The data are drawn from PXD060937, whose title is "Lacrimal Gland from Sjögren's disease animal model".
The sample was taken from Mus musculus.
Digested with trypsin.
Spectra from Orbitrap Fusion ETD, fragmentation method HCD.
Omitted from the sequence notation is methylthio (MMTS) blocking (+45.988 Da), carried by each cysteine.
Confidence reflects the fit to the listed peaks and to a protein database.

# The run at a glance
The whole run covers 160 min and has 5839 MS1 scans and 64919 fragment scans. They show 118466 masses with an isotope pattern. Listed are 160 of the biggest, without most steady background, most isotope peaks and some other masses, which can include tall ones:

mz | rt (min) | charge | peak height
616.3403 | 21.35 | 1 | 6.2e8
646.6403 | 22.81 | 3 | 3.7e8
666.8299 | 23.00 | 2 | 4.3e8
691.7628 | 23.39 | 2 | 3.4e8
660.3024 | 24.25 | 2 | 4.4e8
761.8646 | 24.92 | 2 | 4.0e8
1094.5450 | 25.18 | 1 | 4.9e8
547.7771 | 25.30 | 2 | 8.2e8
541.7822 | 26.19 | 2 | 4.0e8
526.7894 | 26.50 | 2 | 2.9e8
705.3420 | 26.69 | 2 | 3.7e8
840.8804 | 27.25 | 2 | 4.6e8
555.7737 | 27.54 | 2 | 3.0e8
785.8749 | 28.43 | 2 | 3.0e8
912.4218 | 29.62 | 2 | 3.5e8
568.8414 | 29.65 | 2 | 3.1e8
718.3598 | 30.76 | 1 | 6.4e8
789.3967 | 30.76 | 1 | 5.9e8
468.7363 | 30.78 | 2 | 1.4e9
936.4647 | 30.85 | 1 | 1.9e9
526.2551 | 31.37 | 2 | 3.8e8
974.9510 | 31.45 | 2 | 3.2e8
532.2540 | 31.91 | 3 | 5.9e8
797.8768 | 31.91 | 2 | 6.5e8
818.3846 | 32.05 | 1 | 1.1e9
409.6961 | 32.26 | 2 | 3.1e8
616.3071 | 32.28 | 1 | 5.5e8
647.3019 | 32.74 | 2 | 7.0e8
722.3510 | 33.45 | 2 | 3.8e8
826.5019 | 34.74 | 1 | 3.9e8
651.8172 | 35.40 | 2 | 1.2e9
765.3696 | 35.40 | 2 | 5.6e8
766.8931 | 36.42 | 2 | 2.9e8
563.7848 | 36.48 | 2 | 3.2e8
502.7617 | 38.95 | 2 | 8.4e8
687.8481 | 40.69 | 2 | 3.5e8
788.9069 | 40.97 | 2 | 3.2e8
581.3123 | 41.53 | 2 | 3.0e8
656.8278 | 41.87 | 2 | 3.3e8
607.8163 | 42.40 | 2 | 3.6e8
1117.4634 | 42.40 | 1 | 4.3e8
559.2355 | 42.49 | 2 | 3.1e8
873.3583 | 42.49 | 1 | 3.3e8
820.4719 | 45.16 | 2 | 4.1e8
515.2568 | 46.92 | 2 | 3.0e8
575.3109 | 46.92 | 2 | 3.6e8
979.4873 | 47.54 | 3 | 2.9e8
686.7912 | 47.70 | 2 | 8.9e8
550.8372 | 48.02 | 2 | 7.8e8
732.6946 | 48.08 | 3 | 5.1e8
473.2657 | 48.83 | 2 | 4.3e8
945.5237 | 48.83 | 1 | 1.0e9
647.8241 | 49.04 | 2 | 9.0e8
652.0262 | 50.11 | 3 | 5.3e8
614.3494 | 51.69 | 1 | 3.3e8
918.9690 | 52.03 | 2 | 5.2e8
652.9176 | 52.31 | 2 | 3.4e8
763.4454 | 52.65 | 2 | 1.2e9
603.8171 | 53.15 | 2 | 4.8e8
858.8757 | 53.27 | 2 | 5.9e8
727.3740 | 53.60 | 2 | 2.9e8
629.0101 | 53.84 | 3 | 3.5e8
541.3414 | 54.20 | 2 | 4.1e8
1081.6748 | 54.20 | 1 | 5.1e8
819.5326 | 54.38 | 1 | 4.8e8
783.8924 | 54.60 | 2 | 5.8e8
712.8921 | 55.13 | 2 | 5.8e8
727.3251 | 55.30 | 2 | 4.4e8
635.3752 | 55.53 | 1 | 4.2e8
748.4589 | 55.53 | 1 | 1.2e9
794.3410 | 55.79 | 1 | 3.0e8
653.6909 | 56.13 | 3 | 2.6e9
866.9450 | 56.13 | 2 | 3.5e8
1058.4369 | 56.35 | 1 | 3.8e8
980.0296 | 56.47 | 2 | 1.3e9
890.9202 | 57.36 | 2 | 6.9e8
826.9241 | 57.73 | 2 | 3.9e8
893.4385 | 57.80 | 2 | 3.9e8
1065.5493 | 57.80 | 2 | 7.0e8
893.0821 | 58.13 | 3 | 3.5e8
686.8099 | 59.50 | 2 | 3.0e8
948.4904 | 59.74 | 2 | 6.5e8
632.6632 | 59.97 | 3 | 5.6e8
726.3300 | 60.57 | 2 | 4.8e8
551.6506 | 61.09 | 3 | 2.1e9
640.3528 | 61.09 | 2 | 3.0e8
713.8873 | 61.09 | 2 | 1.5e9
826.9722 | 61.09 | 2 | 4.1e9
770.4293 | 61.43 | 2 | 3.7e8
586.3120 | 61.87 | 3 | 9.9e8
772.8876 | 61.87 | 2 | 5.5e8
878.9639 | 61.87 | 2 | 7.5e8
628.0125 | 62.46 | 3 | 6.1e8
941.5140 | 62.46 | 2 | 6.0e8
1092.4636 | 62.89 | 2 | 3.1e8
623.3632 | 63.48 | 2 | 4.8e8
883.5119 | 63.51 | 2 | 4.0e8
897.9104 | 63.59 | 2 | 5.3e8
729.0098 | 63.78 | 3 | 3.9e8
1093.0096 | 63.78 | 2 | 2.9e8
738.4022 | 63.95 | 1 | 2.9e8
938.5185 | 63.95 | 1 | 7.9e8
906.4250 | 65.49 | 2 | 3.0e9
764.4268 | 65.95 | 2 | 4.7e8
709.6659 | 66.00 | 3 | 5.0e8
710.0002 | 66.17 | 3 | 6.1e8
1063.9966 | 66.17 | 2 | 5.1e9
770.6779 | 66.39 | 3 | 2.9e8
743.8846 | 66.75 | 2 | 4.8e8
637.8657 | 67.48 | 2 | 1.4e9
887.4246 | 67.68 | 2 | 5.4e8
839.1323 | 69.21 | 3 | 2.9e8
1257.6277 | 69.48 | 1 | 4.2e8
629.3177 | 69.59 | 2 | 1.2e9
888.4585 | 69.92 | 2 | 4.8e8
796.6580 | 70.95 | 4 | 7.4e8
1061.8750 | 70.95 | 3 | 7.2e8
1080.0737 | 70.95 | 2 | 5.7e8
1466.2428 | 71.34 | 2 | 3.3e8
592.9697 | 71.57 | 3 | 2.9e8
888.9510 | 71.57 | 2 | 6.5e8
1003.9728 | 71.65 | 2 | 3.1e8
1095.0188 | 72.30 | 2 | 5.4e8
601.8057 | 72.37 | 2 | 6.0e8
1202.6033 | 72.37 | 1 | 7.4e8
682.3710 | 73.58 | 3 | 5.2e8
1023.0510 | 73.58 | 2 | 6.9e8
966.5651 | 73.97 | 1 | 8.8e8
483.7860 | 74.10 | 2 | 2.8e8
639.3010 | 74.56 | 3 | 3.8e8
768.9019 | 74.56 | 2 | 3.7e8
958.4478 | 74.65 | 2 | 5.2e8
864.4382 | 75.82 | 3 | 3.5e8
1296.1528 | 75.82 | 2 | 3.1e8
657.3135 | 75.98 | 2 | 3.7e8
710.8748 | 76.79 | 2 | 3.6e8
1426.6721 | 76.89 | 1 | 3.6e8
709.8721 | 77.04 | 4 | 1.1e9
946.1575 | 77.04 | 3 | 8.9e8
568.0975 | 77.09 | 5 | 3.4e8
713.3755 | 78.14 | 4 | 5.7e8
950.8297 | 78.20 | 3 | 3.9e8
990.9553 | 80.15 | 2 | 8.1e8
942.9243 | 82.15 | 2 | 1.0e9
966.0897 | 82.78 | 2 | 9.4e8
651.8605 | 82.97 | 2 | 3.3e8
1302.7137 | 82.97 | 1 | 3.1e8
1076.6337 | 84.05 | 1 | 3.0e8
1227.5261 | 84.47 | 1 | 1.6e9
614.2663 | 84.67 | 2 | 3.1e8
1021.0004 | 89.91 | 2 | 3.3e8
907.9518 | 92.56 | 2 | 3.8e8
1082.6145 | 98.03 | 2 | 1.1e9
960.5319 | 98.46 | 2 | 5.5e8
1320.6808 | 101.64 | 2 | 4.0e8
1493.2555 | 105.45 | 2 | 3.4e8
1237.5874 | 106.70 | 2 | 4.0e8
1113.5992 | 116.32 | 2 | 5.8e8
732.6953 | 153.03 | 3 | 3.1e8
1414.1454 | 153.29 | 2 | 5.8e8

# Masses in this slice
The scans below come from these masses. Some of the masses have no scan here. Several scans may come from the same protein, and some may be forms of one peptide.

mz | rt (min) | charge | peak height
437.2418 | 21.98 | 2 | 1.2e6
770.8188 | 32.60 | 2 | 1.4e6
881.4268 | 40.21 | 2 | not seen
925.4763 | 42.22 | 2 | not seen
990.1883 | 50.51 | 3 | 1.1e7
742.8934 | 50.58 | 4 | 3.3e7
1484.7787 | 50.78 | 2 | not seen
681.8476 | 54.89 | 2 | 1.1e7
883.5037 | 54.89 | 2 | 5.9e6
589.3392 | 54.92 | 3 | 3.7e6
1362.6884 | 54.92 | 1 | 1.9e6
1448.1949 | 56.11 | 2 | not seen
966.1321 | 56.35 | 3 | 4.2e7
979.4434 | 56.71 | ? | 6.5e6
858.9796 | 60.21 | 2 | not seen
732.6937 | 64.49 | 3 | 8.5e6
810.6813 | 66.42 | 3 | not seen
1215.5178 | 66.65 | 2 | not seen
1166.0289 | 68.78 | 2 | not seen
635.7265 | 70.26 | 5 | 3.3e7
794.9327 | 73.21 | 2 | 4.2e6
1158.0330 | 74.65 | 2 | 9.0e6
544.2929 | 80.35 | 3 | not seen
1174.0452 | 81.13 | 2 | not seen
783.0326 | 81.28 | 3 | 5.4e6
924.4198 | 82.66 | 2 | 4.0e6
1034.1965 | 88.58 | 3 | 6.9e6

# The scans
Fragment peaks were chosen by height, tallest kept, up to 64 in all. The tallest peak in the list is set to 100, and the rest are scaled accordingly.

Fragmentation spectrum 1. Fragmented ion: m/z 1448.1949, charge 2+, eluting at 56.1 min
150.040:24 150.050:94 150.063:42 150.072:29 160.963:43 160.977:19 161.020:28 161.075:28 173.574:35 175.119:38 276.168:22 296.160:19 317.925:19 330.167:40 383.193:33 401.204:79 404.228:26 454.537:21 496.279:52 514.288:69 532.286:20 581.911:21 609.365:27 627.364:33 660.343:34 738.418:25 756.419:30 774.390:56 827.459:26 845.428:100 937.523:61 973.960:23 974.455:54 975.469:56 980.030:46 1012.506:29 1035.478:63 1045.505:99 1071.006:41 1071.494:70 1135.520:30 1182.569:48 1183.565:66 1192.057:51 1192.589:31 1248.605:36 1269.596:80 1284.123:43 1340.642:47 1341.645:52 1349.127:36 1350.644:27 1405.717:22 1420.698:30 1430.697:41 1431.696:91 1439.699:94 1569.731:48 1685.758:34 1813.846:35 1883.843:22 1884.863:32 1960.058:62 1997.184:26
Peak annotations: 175.119 y1; 276.168 y2; 330.167 b3; 383.193 b4-H2O; 401.204 b4; 404.228 y3; 496.279 b5-H2O; 514.288 b5; 532.286 y4; 609.365 b6-H2O; 627.364 b6; 660.343 y5; 756.419 b7; 774.390 y6; 827.459 b8; 845.428 y7; 974.455 y8; 1045.505 y9; 1182.569 y10; 1183.565 y10 isotope; 1269.596 y11; 1340.642 y12; 1341.645 y12 isotope; 1439.699 prec-NH3++; 1569.731 y14; 1883.843 y17
Ranking:
#1 SIEALLEAGQAQDTQASHAEANQQQTR - near certain

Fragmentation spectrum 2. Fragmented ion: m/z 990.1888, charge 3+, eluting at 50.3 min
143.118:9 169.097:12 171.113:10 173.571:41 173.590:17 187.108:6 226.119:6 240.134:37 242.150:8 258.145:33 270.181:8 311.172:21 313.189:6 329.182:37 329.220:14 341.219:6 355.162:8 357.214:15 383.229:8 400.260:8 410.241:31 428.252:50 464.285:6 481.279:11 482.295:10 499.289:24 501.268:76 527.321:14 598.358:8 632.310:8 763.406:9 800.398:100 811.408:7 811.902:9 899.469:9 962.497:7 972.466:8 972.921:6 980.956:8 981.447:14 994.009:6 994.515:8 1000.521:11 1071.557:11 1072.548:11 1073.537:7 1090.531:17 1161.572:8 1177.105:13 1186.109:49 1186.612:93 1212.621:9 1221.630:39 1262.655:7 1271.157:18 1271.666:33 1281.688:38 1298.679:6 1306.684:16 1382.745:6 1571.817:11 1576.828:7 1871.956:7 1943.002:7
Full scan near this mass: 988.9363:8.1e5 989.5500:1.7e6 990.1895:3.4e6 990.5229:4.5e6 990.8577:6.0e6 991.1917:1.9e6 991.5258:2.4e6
Peak annotations: 143.118 internal AV-CO; 169.097 b2-H2O; 171.113 internal AV; 187.108 b2; 226.119 internal PQ; 240.134 b3-H2O; 242.150 internal AVA; 258.145 b3; 270.181 internal VAV; 329.182 internal SAVA; 329.220 a4; 341.219 internal AVAV; 355.162 internal PQE; 357.214 b4; 383.229 internal TPIA; 410.241 b5-H2O; 428.252 b5; 501.268 y4; 527.321 b6; 598.358 b7; 632.310 y5; 800.398 y7; 899.469 y8; 994.009 y19++; 994.515 y19++ isotope; 1000.521 y9; 1071.557 y10; 1177.105 y23-H2O++; 1186.109 y23++; 1186.612 y23++ isotope; 1212.621 y24-H2O++; 1221.630 y24++; 1262.655 y25-NH3++; 1271.157 y25++; 1271.666 y25++ isotope; 1281.688 y12; 1306.684 y26++; 1382.745 y13; 1576.828 y15
Ranking:
#1 VSAVAVAPTSVHSSVGHTPIATVPAMPQEK - near certain

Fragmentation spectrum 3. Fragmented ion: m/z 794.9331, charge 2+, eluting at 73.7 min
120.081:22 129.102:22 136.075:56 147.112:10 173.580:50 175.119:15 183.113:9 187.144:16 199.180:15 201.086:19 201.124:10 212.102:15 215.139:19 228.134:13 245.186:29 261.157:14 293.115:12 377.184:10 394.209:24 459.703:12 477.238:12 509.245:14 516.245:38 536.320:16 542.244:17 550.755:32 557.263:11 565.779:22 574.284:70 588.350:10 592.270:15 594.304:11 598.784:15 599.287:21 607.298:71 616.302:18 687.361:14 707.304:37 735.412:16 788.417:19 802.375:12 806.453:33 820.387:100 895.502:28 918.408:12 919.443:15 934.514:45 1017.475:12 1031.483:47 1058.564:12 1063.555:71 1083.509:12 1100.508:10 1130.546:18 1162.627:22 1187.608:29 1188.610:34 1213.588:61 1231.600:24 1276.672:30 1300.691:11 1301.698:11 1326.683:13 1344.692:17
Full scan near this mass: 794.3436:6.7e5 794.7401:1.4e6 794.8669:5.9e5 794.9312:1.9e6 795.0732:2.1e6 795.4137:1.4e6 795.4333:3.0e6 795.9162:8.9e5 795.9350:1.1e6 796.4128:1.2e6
Peak annotations: 245.186 y2; 516.245 b9++; 557.263 b10-NH3++; 565.779 b10++; 592.270 b5; 607.298 b11-H2O++; 616.302 b11++; 707.304 internal PEHDLD; 802.375 b7-H2O; 820.387 b7; 1031.483 b9; 1130.546 b10; 1213.588 b11-H2O; 1231.600 b11; 1326.683 b12-H2O; 1344.692 b12
Ranking:
#1 IPEHDLDPNVTIIL - near certain

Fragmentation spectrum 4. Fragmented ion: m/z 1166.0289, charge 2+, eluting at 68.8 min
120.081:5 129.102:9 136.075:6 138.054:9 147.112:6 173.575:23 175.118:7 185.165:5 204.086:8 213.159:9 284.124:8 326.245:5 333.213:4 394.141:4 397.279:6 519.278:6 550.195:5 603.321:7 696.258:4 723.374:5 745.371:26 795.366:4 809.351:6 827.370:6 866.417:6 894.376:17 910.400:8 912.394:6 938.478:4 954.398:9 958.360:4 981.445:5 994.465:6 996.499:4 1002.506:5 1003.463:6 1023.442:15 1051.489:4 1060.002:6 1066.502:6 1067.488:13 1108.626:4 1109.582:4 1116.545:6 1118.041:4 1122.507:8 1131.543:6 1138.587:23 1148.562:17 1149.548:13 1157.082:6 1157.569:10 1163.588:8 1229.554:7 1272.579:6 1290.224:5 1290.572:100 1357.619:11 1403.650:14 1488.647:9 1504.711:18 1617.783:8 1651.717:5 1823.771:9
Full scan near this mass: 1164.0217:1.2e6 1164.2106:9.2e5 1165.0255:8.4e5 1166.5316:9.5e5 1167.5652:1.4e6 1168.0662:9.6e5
Peak annotations: 129.102 y1-H2O; 136.075 imm(Y); 147.112 y1; 284.124 internal PEG; 333.213 y3; 394.141 b3-H2O; 519.278 y5; 696.258 b6-H2O; 745.371 y7; 809.351 b7-H2O; 827.370 b7; 894.376 y8; 910.400 b8-H2O; 1272.579 y12-H2O; 1290.572 y12; 1403.650 y13; 1504.711 y14; 1617.783 y15
Ranking:
#1 YTM[+15.9949]SSQLTLPAVECPEGESVK - very likely

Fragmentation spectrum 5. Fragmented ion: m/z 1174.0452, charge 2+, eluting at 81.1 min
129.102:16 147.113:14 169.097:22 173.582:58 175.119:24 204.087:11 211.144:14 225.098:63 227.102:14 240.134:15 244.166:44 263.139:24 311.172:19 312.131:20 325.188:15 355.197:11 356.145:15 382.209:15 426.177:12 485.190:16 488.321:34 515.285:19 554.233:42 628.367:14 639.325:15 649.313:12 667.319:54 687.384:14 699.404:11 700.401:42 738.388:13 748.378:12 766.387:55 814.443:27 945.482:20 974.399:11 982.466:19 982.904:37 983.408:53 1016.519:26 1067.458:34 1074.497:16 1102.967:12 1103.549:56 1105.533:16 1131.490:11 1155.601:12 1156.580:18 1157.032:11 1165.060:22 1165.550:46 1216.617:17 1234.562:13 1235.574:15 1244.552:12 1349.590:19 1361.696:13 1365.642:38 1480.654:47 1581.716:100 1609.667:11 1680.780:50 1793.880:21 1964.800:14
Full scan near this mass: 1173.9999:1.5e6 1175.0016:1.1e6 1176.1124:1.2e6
Peak annotations: 175.119 y1; 225.098 b2; 312.131 b3; 426.177 b4; 488.321 y4; 554.233 b5; 639.325 a6; 649.313 b6-H2O; 667.319 b6; 700.401 y6; 738.388 a7; 748.378 b7-H2O; 766.387 b7; 814.443 y7; 945.482 y8; 982.466 b9; 1016.519 y9; 1103.549 y10; 1165.060 prec-H2O++; 1165.550 prec-NH3++; 1216.617 y11; 1244.552 b11; 1365.642 y12; 1480.654 y13; 1581.716 y14; 1680.780 y15; 1793.880 y16
Ranking:
#1 SHSNQLVTDCISAMNPDTVLR - near certain
Probably co-isolated: AAAPAPEEEMDECEQALAAEPK, charge 2, m/z 1173.50; its peaks: 147.113 y1; 244.166 y2; 311.172 b4; 382.209 b5; 515.285 y5; 628.367 y6; 699.404 y7; 1609.667 y14; 1964.800 y17

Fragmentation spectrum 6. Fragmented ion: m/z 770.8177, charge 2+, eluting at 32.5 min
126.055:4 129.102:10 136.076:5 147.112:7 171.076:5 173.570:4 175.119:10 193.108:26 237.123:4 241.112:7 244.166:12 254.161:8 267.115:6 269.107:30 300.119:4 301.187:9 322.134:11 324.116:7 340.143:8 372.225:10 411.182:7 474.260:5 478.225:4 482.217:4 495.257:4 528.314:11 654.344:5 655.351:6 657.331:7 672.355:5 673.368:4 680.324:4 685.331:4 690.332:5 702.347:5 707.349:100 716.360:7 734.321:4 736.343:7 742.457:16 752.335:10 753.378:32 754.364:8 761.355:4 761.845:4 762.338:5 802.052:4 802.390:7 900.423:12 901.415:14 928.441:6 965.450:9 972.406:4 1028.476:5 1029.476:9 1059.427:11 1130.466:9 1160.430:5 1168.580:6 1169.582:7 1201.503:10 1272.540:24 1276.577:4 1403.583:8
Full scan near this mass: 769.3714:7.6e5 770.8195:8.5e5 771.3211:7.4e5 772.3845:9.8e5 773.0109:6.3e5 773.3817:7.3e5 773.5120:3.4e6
Peak annotations: 129.102 y1-H2O; 136.076 imm(Y); 147.112 y1; 241.112 a2; 269.107 b2; 322.134 b3-H2O; 340.143 b3; 411.182 b4; 478.225 y4-NH3; 482.217 b5; 495.257 y4; 972.406 y8; 1059.427 y9; 1130.466 y10; 1160.430 b11; 1201.503 y11; 1272.540 y12; 1403.583 y13
Ranking:
#1 HMAAASAECQNYAK - near certain

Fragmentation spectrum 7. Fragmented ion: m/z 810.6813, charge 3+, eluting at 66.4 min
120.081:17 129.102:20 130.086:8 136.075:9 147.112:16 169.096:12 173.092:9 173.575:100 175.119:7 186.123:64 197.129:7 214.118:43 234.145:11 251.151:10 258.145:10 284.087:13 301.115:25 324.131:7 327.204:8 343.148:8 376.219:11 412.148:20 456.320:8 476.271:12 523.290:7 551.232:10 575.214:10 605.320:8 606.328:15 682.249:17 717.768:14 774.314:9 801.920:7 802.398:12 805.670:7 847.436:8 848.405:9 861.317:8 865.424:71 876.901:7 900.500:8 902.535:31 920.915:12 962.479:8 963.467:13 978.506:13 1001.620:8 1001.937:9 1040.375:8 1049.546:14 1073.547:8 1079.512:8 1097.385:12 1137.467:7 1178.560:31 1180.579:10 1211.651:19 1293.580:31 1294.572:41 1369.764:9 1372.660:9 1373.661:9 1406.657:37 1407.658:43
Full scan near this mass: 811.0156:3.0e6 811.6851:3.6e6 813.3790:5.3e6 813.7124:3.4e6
Peak annotations: 120.081 imm(F); 129.102 y1-H2O; 130.086 y1-NH3; 136.075 imm(Y); 147.112 y1; 258.145 y2-NH3; 284.087 b3-NH3; 301.115 b3; 324.131 internal GHE; 376.219 y3; 412.148 b4-NH3; 523.290 y4; 575.214 b5-NH3; 682.249 b12-H2O++; 717.768 b13-H2O++; 774.314 b14-H2O++; 848.405 y7-NH3; 865.424 y7; 978.506 y8; 1040.375 b9-H2O; 1049.546 y9; 1097.385 b10-H2O; 1372.660 y12; 1373.661 y12 isotope
Ranking:
#1 QGDQYSCMVGHEALPMNFTQK - very likely
Probably co-isolated: NVLDSEDEIEELSK, charge 2, m/z 810.39; its peaks: 214.118 b2; 234.145 y2; 327.204 b3; 476.271 y4; 847.436 y7; 1406.657 y12

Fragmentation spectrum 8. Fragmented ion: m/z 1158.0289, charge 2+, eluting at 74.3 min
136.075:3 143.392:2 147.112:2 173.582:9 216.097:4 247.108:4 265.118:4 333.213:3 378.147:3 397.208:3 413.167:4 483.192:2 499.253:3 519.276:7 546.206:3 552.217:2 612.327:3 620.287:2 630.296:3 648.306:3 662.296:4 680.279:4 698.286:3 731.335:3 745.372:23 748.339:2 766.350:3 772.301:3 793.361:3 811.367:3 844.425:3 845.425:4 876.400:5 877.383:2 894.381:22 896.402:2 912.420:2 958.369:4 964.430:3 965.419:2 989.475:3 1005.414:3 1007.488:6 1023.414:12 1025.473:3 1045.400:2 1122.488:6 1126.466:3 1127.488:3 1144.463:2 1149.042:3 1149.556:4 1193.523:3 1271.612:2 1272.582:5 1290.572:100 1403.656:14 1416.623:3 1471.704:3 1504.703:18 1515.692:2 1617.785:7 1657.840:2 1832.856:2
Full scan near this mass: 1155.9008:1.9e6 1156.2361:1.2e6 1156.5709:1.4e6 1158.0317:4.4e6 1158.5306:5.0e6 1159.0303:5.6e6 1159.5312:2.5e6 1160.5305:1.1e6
Relative to scan 4, this peptide measures about 16.00 Da lighter. Recurring here: scan 4's y3, y5, y7, y8, y12, y13, y14 and y15. Moved by the same mass: that scan's b7 to 811.367.
Peak annotations: 136.075 imm(Y); 147.112 y1; 216.097 internal SQ; 247.108 b2-H2O; 265.118 b2; 333.213 y3; 378.147 b3-H2O; 397.208 internal PAVE; 413.167 internal PEGE; 483.192 b4; 519.276 y5; 546.206 internal PAVEC; 552.217 b5-H2O; 680.279 b6-H2O; 698.286 b6; 745.372 y7; 793.361 b7-H2O; 811.367 b7; 894.381 y8; 912.420 b8; 1005.414 y9-H2O; 1007.488 b9-H2O; 1023.414 y9; 1122.488 y10; 1149.042 prec-H2O++; 1193.523 y11; 1290.572 y12; 1403.656 y13; 1504.703 y14; 1617.785 y15; 1832.856 y17
Ranking:
#1 YTMSSQLTLPAVECPEGESVK - near certain

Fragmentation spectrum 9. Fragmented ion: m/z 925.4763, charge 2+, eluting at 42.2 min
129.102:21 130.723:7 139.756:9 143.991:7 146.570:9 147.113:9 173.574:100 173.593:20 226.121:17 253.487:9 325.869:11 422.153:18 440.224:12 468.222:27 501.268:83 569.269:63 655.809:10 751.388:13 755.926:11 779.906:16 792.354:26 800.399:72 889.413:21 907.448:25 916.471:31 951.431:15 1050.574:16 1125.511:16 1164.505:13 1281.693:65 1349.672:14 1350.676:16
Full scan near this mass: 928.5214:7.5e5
Against scan 2, the neutral mass is about 1118.61 Da lighter. Recurring here: that scan's y4, y7 and y12.
Peak annotations: 129.102 y1-H2O; 147.113 y1; 226.121 internal PQ; 440.224 a5; 468.222 b5; 501.268 y4; 569.269 b6; 779.906 y15-H2O++; 800.399 y7; 916.471 prec-H2O++; 1281.693 y12
Ranking:
#1 SSVGHTPIATVPAMPQEK - very likely

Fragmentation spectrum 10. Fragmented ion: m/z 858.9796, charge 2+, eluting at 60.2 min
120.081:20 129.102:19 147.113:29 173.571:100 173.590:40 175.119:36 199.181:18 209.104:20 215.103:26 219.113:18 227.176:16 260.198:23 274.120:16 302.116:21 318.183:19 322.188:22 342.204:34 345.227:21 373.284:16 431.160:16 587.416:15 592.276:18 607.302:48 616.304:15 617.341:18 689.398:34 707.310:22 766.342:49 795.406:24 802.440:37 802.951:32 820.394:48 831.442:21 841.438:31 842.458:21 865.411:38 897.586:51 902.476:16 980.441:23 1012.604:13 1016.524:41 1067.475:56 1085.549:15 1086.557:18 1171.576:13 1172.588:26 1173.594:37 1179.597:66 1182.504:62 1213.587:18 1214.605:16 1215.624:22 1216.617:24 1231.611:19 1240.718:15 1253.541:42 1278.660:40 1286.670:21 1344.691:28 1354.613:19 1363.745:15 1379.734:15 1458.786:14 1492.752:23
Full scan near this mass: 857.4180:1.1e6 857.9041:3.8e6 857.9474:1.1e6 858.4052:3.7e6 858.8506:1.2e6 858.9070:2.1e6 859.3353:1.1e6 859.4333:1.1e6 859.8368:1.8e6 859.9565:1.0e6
Relative to scan 3, the neutral mass is about 128.09 Da heavier. Recurring here: that scan's b5, b7, b11, b11++ and b12. Moved by the same mass: that scan's y2 to 373.284 (y3 here).
Peak annotations: 129.102 y1-H2O; 147.113 y1; 260.198 y2; 373.284 y3; 587.416 y5; 592.276 b5; 607.302 b11-H2O++; 616.304 b11++; 689.398 y12++; 802.440 y14++; 820.394 b7; 897.586 y8; 1012.604 y9; 1213.587 b11-H2O; 1231.611 b11; 1240.718 y11; 1344.691 b12
Ranking:
#1 IPEHDLDPNVTIILK - near certain

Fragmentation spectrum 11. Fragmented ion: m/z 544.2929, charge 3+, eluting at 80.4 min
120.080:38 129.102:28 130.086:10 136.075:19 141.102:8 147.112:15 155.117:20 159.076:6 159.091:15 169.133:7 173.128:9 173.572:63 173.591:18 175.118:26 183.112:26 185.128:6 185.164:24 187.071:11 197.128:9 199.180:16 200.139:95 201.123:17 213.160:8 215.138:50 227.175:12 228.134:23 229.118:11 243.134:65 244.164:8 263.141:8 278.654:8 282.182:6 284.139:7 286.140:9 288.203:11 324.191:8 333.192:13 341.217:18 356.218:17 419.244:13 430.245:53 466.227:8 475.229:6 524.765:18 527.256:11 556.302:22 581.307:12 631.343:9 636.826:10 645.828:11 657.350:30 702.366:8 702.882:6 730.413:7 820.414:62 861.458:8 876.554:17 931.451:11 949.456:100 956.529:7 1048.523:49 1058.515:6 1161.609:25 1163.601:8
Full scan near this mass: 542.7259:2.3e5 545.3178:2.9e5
Peak annotations: 136.075 imm(Y); 175.118 y1; 185.164 internal LV-CO; 199.180 internal LL-CO; 200.139 a2; 201.123 internal VE-CO; 213.160 internal LV; 215.138 internal LE-CO; 227.175 internal LL; 228.134 b2; 229.118 internal VE; 243.134 internal LE; 278.654 y4++; 288.203 y2; 324.191 b3-NH3; 341.217 b3; 356.218 internal LLE; 419.244 y3; 466.227 y7-H2O++; 475.229 y7++; 524.765 y8++; 556.302 y4; 581.307 y9++; 636.826 y10-H2O++; 645.828 y10++; 657.350 y5; 702.366 y11++; 820.414 y6; 931.451 y7-H2O; 949.456 y7; 1048.523 y8; 1161.609 y9
Ranking:
#1 NLLELVEYTHMLR - near certain

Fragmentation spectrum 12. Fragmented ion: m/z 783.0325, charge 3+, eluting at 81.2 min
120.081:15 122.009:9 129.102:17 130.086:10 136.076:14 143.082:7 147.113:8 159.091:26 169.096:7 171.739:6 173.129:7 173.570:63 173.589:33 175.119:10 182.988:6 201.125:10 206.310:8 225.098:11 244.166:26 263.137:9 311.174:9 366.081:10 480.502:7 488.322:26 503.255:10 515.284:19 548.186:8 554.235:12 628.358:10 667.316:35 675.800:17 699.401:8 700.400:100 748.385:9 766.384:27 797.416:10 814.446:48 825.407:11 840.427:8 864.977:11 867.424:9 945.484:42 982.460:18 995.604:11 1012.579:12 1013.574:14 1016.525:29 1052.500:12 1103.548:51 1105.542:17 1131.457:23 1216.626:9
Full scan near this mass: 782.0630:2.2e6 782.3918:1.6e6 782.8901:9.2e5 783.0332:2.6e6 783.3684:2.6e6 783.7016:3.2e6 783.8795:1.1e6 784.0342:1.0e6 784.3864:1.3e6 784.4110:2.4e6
The same neutral mass as scan 5, in a different charge state and at about the same time. The peaks in common include scan 5's y1, y4, y6, y7, y8, y9, y10 and y11.
Peak annotations: 173.129 internal VT-CO; 175.119 y1; 201.125 internal VT; 225.098 b2; 366.081 internal TDC; 488.322 y4; 554.235 b5; 667.316 b6; 700.400 y6; 748.385 b7-H2O; 766.384 b7; 797.416 y7-NH3; 814.446 y7; 867.424 b8; 945.484 y8; 982.460 b9; 1016.525 y9; 1103.548 y10; 1131.457 b10; 1216.626 y11
Ranking:
#1 SHSNQLVTDCISAMNPDTVLR - near certain

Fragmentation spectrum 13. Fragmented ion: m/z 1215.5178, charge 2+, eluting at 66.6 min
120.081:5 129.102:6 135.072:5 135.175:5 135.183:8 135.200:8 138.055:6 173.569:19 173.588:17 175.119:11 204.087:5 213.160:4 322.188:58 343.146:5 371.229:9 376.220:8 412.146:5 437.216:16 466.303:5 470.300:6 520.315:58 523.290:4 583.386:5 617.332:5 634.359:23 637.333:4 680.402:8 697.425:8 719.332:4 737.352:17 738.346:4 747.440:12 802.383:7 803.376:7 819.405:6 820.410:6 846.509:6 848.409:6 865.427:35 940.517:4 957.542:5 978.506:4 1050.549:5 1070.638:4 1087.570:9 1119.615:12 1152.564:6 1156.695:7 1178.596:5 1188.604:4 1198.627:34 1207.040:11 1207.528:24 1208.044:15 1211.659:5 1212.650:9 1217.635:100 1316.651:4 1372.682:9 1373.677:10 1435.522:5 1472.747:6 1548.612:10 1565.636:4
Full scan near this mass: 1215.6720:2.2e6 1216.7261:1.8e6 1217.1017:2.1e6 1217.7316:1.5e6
Same neutral mass as scan 7, in a different charge state and at about the same time. Shared peaks include that scan's y3, y4, y7, y8 and y12.
Peak annotations: 120.081 imm(F); 129.102 y1-H2O; 376.220 y3; 412.146 b4-NH3; 523.290 y4; 637.333 y5; 848.409 y7-NH3; 865.427 y7; 978.506 y8; 1178.596 y10; 1372.682 y12; 1373.677 y12 isotope; 1435.522 b13-NH3; 1548.612 b14-NH3; 1565.636 b14
Ranking:
#1 QGDQYSCMVGHEALPMNFTQK - very likely

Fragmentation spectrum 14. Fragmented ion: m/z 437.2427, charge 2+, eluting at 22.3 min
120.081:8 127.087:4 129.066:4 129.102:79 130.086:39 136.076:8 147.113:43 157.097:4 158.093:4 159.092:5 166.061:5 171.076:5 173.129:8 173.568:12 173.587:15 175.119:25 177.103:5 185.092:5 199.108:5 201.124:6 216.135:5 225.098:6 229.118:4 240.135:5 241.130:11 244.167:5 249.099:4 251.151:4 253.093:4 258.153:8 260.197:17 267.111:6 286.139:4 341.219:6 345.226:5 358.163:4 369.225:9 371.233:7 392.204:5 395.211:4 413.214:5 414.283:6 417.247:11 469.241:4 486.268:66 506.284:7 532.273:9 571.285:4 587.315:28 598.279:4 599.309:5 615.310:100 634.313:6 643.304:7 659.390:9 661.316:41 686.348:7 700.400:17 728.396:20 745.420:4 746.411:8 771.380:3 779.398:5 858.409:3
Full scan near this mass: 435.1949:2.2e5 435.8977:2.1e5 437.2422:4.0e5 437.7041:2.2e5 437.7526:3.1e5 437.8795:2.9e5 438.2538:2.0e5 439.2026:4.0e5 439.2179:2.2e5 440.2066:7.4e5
Peak annotations: none made
Ranking: unidentified

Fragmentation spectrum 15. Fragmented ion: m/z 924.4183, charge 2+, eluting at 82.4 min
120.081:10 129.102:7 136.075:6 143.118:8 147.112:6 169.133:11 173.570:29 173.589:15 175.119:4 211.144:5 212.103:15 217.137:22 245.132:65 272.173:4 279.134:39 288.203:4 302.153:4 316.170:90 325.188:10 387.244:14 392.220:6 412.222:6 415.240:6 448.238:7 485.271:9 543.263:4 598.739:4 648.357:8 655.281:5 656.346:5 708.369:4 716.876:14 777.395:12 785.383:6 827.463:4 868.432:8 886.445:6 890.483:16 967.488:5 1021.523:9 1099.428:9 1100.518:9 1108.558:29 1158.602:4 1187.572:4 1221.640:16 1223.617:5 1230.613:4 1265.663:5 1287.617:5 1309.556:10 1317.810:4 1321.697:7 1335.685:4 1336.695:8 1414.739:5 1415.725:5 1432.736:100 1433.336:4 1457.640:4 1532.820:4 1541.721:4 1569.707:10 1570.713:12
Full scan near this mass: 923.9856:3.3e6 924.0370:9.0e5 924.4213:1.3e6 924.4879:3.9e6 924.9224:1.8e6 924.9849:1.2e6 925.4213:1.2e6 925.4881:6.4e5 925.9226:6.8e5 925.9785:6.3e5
Peak annotations: 120.081 imm(F); 136.075 imm(Y); 279.134 y2; 392.220 y3; 412.222 b4; 598.739 b12++; 655.281 b13++; 1099.428 b11; 1309.556 b13; 1541.721 a15; 1569.707 b15; 1570.713 b15 isotope
Ranking:
#1 KGEPGPPDCDGPLFLPY - very likely

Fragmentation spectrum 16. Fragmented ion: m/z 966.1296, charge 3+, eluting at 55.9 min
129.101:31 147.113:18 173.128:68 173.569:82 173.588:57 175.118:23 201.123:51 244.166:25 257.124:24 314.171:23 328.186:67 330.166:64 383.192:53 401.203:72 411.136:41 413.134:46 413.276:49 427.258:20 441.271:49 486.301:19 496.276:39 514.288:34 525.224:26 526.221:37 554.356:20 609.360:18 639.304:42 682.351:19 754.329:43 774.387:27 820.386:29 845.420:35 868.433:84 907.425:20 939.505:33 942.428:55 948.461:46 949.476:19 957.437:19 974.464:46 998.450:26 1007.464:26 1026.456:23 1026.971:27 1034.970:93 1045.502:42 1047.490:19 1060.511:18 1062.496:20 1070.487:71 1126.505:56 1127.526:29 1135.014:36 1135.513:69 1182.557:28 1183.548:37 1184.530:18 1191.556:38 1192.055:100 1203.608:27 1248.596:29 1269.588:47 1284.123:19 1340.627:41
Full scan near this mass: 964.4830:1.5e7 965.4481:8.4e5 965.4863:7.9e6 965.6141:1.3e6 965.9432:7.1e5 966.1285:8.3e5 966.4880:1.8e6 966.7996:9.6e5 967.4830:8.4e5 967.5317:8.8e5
Peak annotations: 173.128 a2; 175.118 y1; 201.123 b2; 257.124 internal QQ; 314.171 internal IEA; 330.166 b3; 383.192 b4-H2O; 401.203 b4; 496.276 b5-H2O; 514.288 b5; 609.360 b6-H2O; 774.387 y6; 845.420 y7; 942.428 y17++; 957.437 y8-NH3; 974.464 y8; 1026.456 y19-NH3++; 1034.970 y19++; 1045.502 y9; 1070.487 y20++; 1126.505 y21-NH3++; 1135.014 y21++; 1135.513 y21++ isotope; 1182.557 y10; 1191.556 y22++; 1192.055 y22++ isotope; 1269.588 y11; 1340.627 y12
Ranking:
#1 SIEALLEAGQAQDTQASHAEANQQQTR via the M+1 peak - very likely

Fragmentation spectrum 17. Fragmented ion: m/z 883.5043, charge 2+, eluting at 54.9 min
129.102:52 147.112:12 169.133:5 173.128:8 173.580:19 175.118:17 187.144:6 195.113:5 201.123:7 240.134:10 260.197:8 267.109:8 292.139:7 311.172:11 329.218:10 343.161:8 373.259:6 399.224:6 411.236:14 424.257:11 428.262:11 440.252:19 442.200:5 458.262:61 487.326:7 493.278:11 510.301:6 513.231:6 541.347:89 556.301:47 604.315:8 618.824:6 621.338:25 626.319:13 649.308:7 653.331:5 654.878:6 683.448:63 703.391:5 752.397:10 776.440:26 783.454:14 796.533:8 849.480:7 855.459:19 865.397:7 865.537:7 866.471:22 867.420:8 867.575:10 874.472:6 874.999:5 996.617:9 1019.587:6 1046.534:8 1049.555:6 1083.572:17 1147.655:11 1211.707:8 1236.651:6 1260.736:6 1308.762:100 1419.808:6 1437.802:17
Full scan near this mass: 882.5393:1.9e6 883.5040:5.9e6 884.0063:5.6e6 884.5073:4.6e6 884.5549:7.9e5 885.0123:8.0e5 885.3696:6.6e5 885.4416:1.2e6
Peak annotations: 129.102 y1-H2O; 147.112 y1; 173.128 a2; 201.123 b2; 260.197 y2; 311.172 internal PVN; 329.218 b3; 424.257 internal LPVN; 440.252 b4-H2O; 458.262 b4; 487.326 y4; 513.231 internal PSQEA; 626.319 internal PSQEAL; 654.878 y12++; 683.448 y6; 752.397 b7-H2O; 783.454 y14++; 796.533 y7; 867.575 y8; 874.999 prec-NH3++; 996.617 y9; 1083.572 b10; 1211.707 y11; 1308.762 y12; 1419.808 y13-H2O; 1437.802 y13
Ranking:
#1 SLKEPSQEALPVNLLK - near certain

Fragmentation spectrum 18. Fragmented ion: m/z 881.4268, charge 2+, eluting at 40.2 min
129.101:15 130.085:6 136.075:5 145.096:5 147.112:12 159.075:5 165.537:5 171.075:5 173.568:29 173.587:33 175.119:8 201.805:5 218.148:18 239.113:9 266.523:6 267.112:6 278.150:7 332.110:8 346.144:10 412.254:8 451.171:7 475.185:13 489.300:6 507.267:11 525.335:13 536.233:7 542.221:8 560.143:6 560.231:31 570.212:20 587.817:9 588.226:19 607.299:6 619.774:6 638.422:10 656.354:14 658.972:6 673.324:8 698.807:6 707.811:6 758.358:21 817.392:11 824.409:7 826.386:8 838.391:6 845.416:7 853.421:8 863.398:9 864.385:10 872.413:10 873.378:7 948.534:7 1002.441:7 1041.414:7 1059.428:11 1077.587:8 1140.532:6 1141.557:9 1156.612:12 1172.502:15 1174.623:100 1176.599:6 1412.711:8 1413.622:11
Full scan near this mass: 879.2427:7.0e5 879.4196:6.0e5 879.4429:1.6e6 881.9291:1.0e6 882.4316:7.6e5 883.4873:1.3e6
Peak annotations: 129.101 y1-H2O; 130.085 y1-NH3; 147.112 y1; 159.075 internal GT; 218.148 y2; 239.113 internal TH; 332.110 b3-H2O; 451.171 b4; 489.300 y5; 560.231 a5; 570.212 b5-H2O; 587.817 y12++; 588.226 b5; 656.354 y13++; 872.413 prec-H2O++; 948.534 y10; 1041.414 b10-H2O; 1059.428 b10; 1077.587 y11; 1156.612 y12-H2O; 1172.502 b11; 1174.623 y12; 1412.711 y14; 1413.622 b14-H2O
Ranking:
#1 CTVTHPESGTLTGTIAK - near certain

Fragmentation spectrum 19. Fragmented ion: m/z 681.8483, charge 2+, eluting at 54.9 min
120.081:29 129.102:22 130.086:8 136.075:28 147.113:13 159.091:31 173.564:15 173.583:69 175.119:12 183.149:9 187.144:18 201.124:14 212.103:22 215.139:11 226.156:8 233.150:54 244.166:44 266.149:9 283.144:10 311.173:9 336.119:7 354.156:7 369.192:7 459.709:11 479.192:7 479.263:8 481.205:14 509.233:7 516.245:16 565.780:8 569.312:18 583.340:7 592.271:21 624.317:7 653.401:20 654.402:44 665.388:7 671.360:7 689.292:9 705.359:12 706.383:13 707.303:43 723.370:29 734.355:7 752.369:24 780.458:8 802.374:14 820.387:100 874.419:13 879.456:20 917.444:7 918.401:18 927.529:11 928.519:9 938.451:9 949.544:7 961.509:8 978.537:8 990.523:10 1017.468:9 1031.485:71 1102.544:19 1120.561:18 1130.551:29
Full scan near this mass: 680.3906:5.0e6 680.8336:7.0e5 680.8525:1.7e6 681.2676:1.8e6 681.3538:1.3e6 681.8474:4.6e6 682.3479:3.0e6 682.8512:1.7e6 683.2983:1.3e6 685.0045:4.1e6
Relative to scan 3, this peptide measures about 226.17 Da lighter. Shared peaks include scan 3's b5, b7, b9, b9++, b10 and b10++.
Peak annotations: 183.149 a2; 215.139 y2-H2O; 233.150 y2; 311.173 internal PNV; 479.192 internal PEHD; 481.205 internal HDLD; 516.245 b9++; 565.780 b10++; 592.271 b5; 705.359 b6; 707.303 internal PEHDLD; 802.374 b7-H2O; 820.387 b7; 917.444 b8; 1031.485 b9; 1130.551 b10
Ranking:
#1 IPEHDLDPNVTI - near certain

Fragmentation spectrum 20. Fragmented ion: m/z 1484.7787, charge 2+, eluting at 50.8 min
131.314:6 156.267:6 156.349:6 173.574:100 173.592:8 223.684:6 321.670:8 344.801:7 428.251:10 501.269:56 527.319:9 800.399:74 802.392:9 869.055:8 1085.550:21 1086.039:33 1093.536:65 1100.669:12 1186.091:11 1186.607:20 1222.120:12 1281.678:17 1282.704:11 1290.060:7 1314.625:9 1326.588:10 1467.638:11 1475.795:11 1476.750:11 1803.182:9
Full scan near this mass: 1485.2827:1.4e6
The same neutral mass as scan 2, in a different charge state and at about the same time. Shared peaks include that scan's b5, b6, y4, y7 and y12.
Peak annotations: 428.251 b5; 501.269 y4; 527.319 b6; 800.399 y7; 1281.678 y12; 1475.795 prec-H2O++
Ranking:
#1 VSAVAVAPTSVHSSVGHTPIATVPAMPQEK - toss-up

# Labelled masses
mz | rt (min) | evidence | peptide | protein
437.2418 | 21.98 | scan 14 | unassigned | -
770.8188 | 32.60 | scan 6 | HMAAASAECQNYAK | Rrbp1
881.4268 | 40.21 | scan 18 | CTVTHPESGTLTGTIAK | Ig alpha chain C region (P01878)
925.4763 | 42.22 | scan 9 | SSVGHTPIATVPAMPQEK | Rrbp1
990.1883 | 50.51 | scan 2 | VSAVAVAPTSVHSSVGHTPIATVPAMPQEK | Rrbp1
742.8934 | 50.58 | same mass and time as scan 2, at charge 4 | VSAVAVAPTSVHSSVGHTPIATVPAMPQEK | Rrbp1
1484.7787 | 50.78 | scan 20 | VSAVAVAPTSVHSSVGHTPIATVPAMPQEK (uncertain) | Rrbp1, if the peptide is right
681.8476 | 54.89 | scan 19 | IPEHDLDPNVTI | Rrbp1
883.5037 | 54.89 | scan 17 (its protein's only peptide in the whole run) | SLKEPSQEALPVNLLK | Kctd14 (rests on one peptide)
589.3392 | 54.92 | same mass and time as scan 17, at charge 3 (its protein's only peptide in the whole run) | SLKEPSQEALPVNLLK | Kctd14 (rests on one peptide)
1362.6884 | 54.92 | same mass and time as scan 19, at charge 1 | IPEHDLDPNVTI | Rrbp1
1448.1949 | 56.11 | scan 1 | SIEALLEAGQAQDTQASHAEANQQQTR | Rrbp1
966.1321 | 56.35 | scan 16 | SIEALLEAGQAQDTQASHAEANQQQTR via the M+1 peak | Rrbp1
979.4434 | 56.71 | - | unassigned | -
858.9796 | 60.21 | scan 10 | IPEHDLDPNVTIILK | Rrbp1
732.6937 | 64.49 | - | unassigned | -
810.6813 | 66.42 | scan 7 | QGDQYSCMVGHEALPMNFTQK | Ig alpha chain C region (P01878)
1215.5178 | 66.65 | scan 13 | QGDQYSCMVGHEALPMNFTQK | Ig alpha chain C region (P01878)
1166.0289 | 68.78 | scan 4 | YTM[+15.9949]SSQLTLPAVECPEGESVK | a variant or close relative of Ig alpha chain C region (P01878)
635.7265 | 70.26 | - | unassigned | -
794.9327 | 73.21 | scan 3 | IPEHDLDPNVTIIL | Rrbp1
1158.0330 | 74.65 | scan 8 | YTMSSQLTLPAVECPEGESVK | a variant or close relative of Ig alpha chain C region (P01878)
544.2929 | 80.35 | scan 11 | NLLELVEYTHMLR | Atp6v0a2
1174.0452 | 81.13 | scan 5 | SHSNQLVTDCISAMNPDTVLR | Bpnt1
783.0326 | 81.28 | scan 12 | SHSNQLVTDCISAMNPDTVLR | Bpnt1
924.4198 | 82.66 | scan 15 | KGEPGPPDCDGPLFLPY | Rrbp1
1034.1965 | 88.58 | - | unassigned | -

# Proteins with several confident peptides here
- Scans 1, 2, 3, 6, 9, 10, 15, 16 and 19: 8 peptides of Ribosome-binding protein 1 (Rrbp1, Q99PL5). These scans cover residues 83-97, 102-131, 837-853, 1162-1188 and 1407-1420 of its 1605 residues. Scan 20 may belong here too.
- Scans 4, 7, 8, 13 and 18: 3 peptides of Ig alpha chain C region (P01878) or of its close relatives.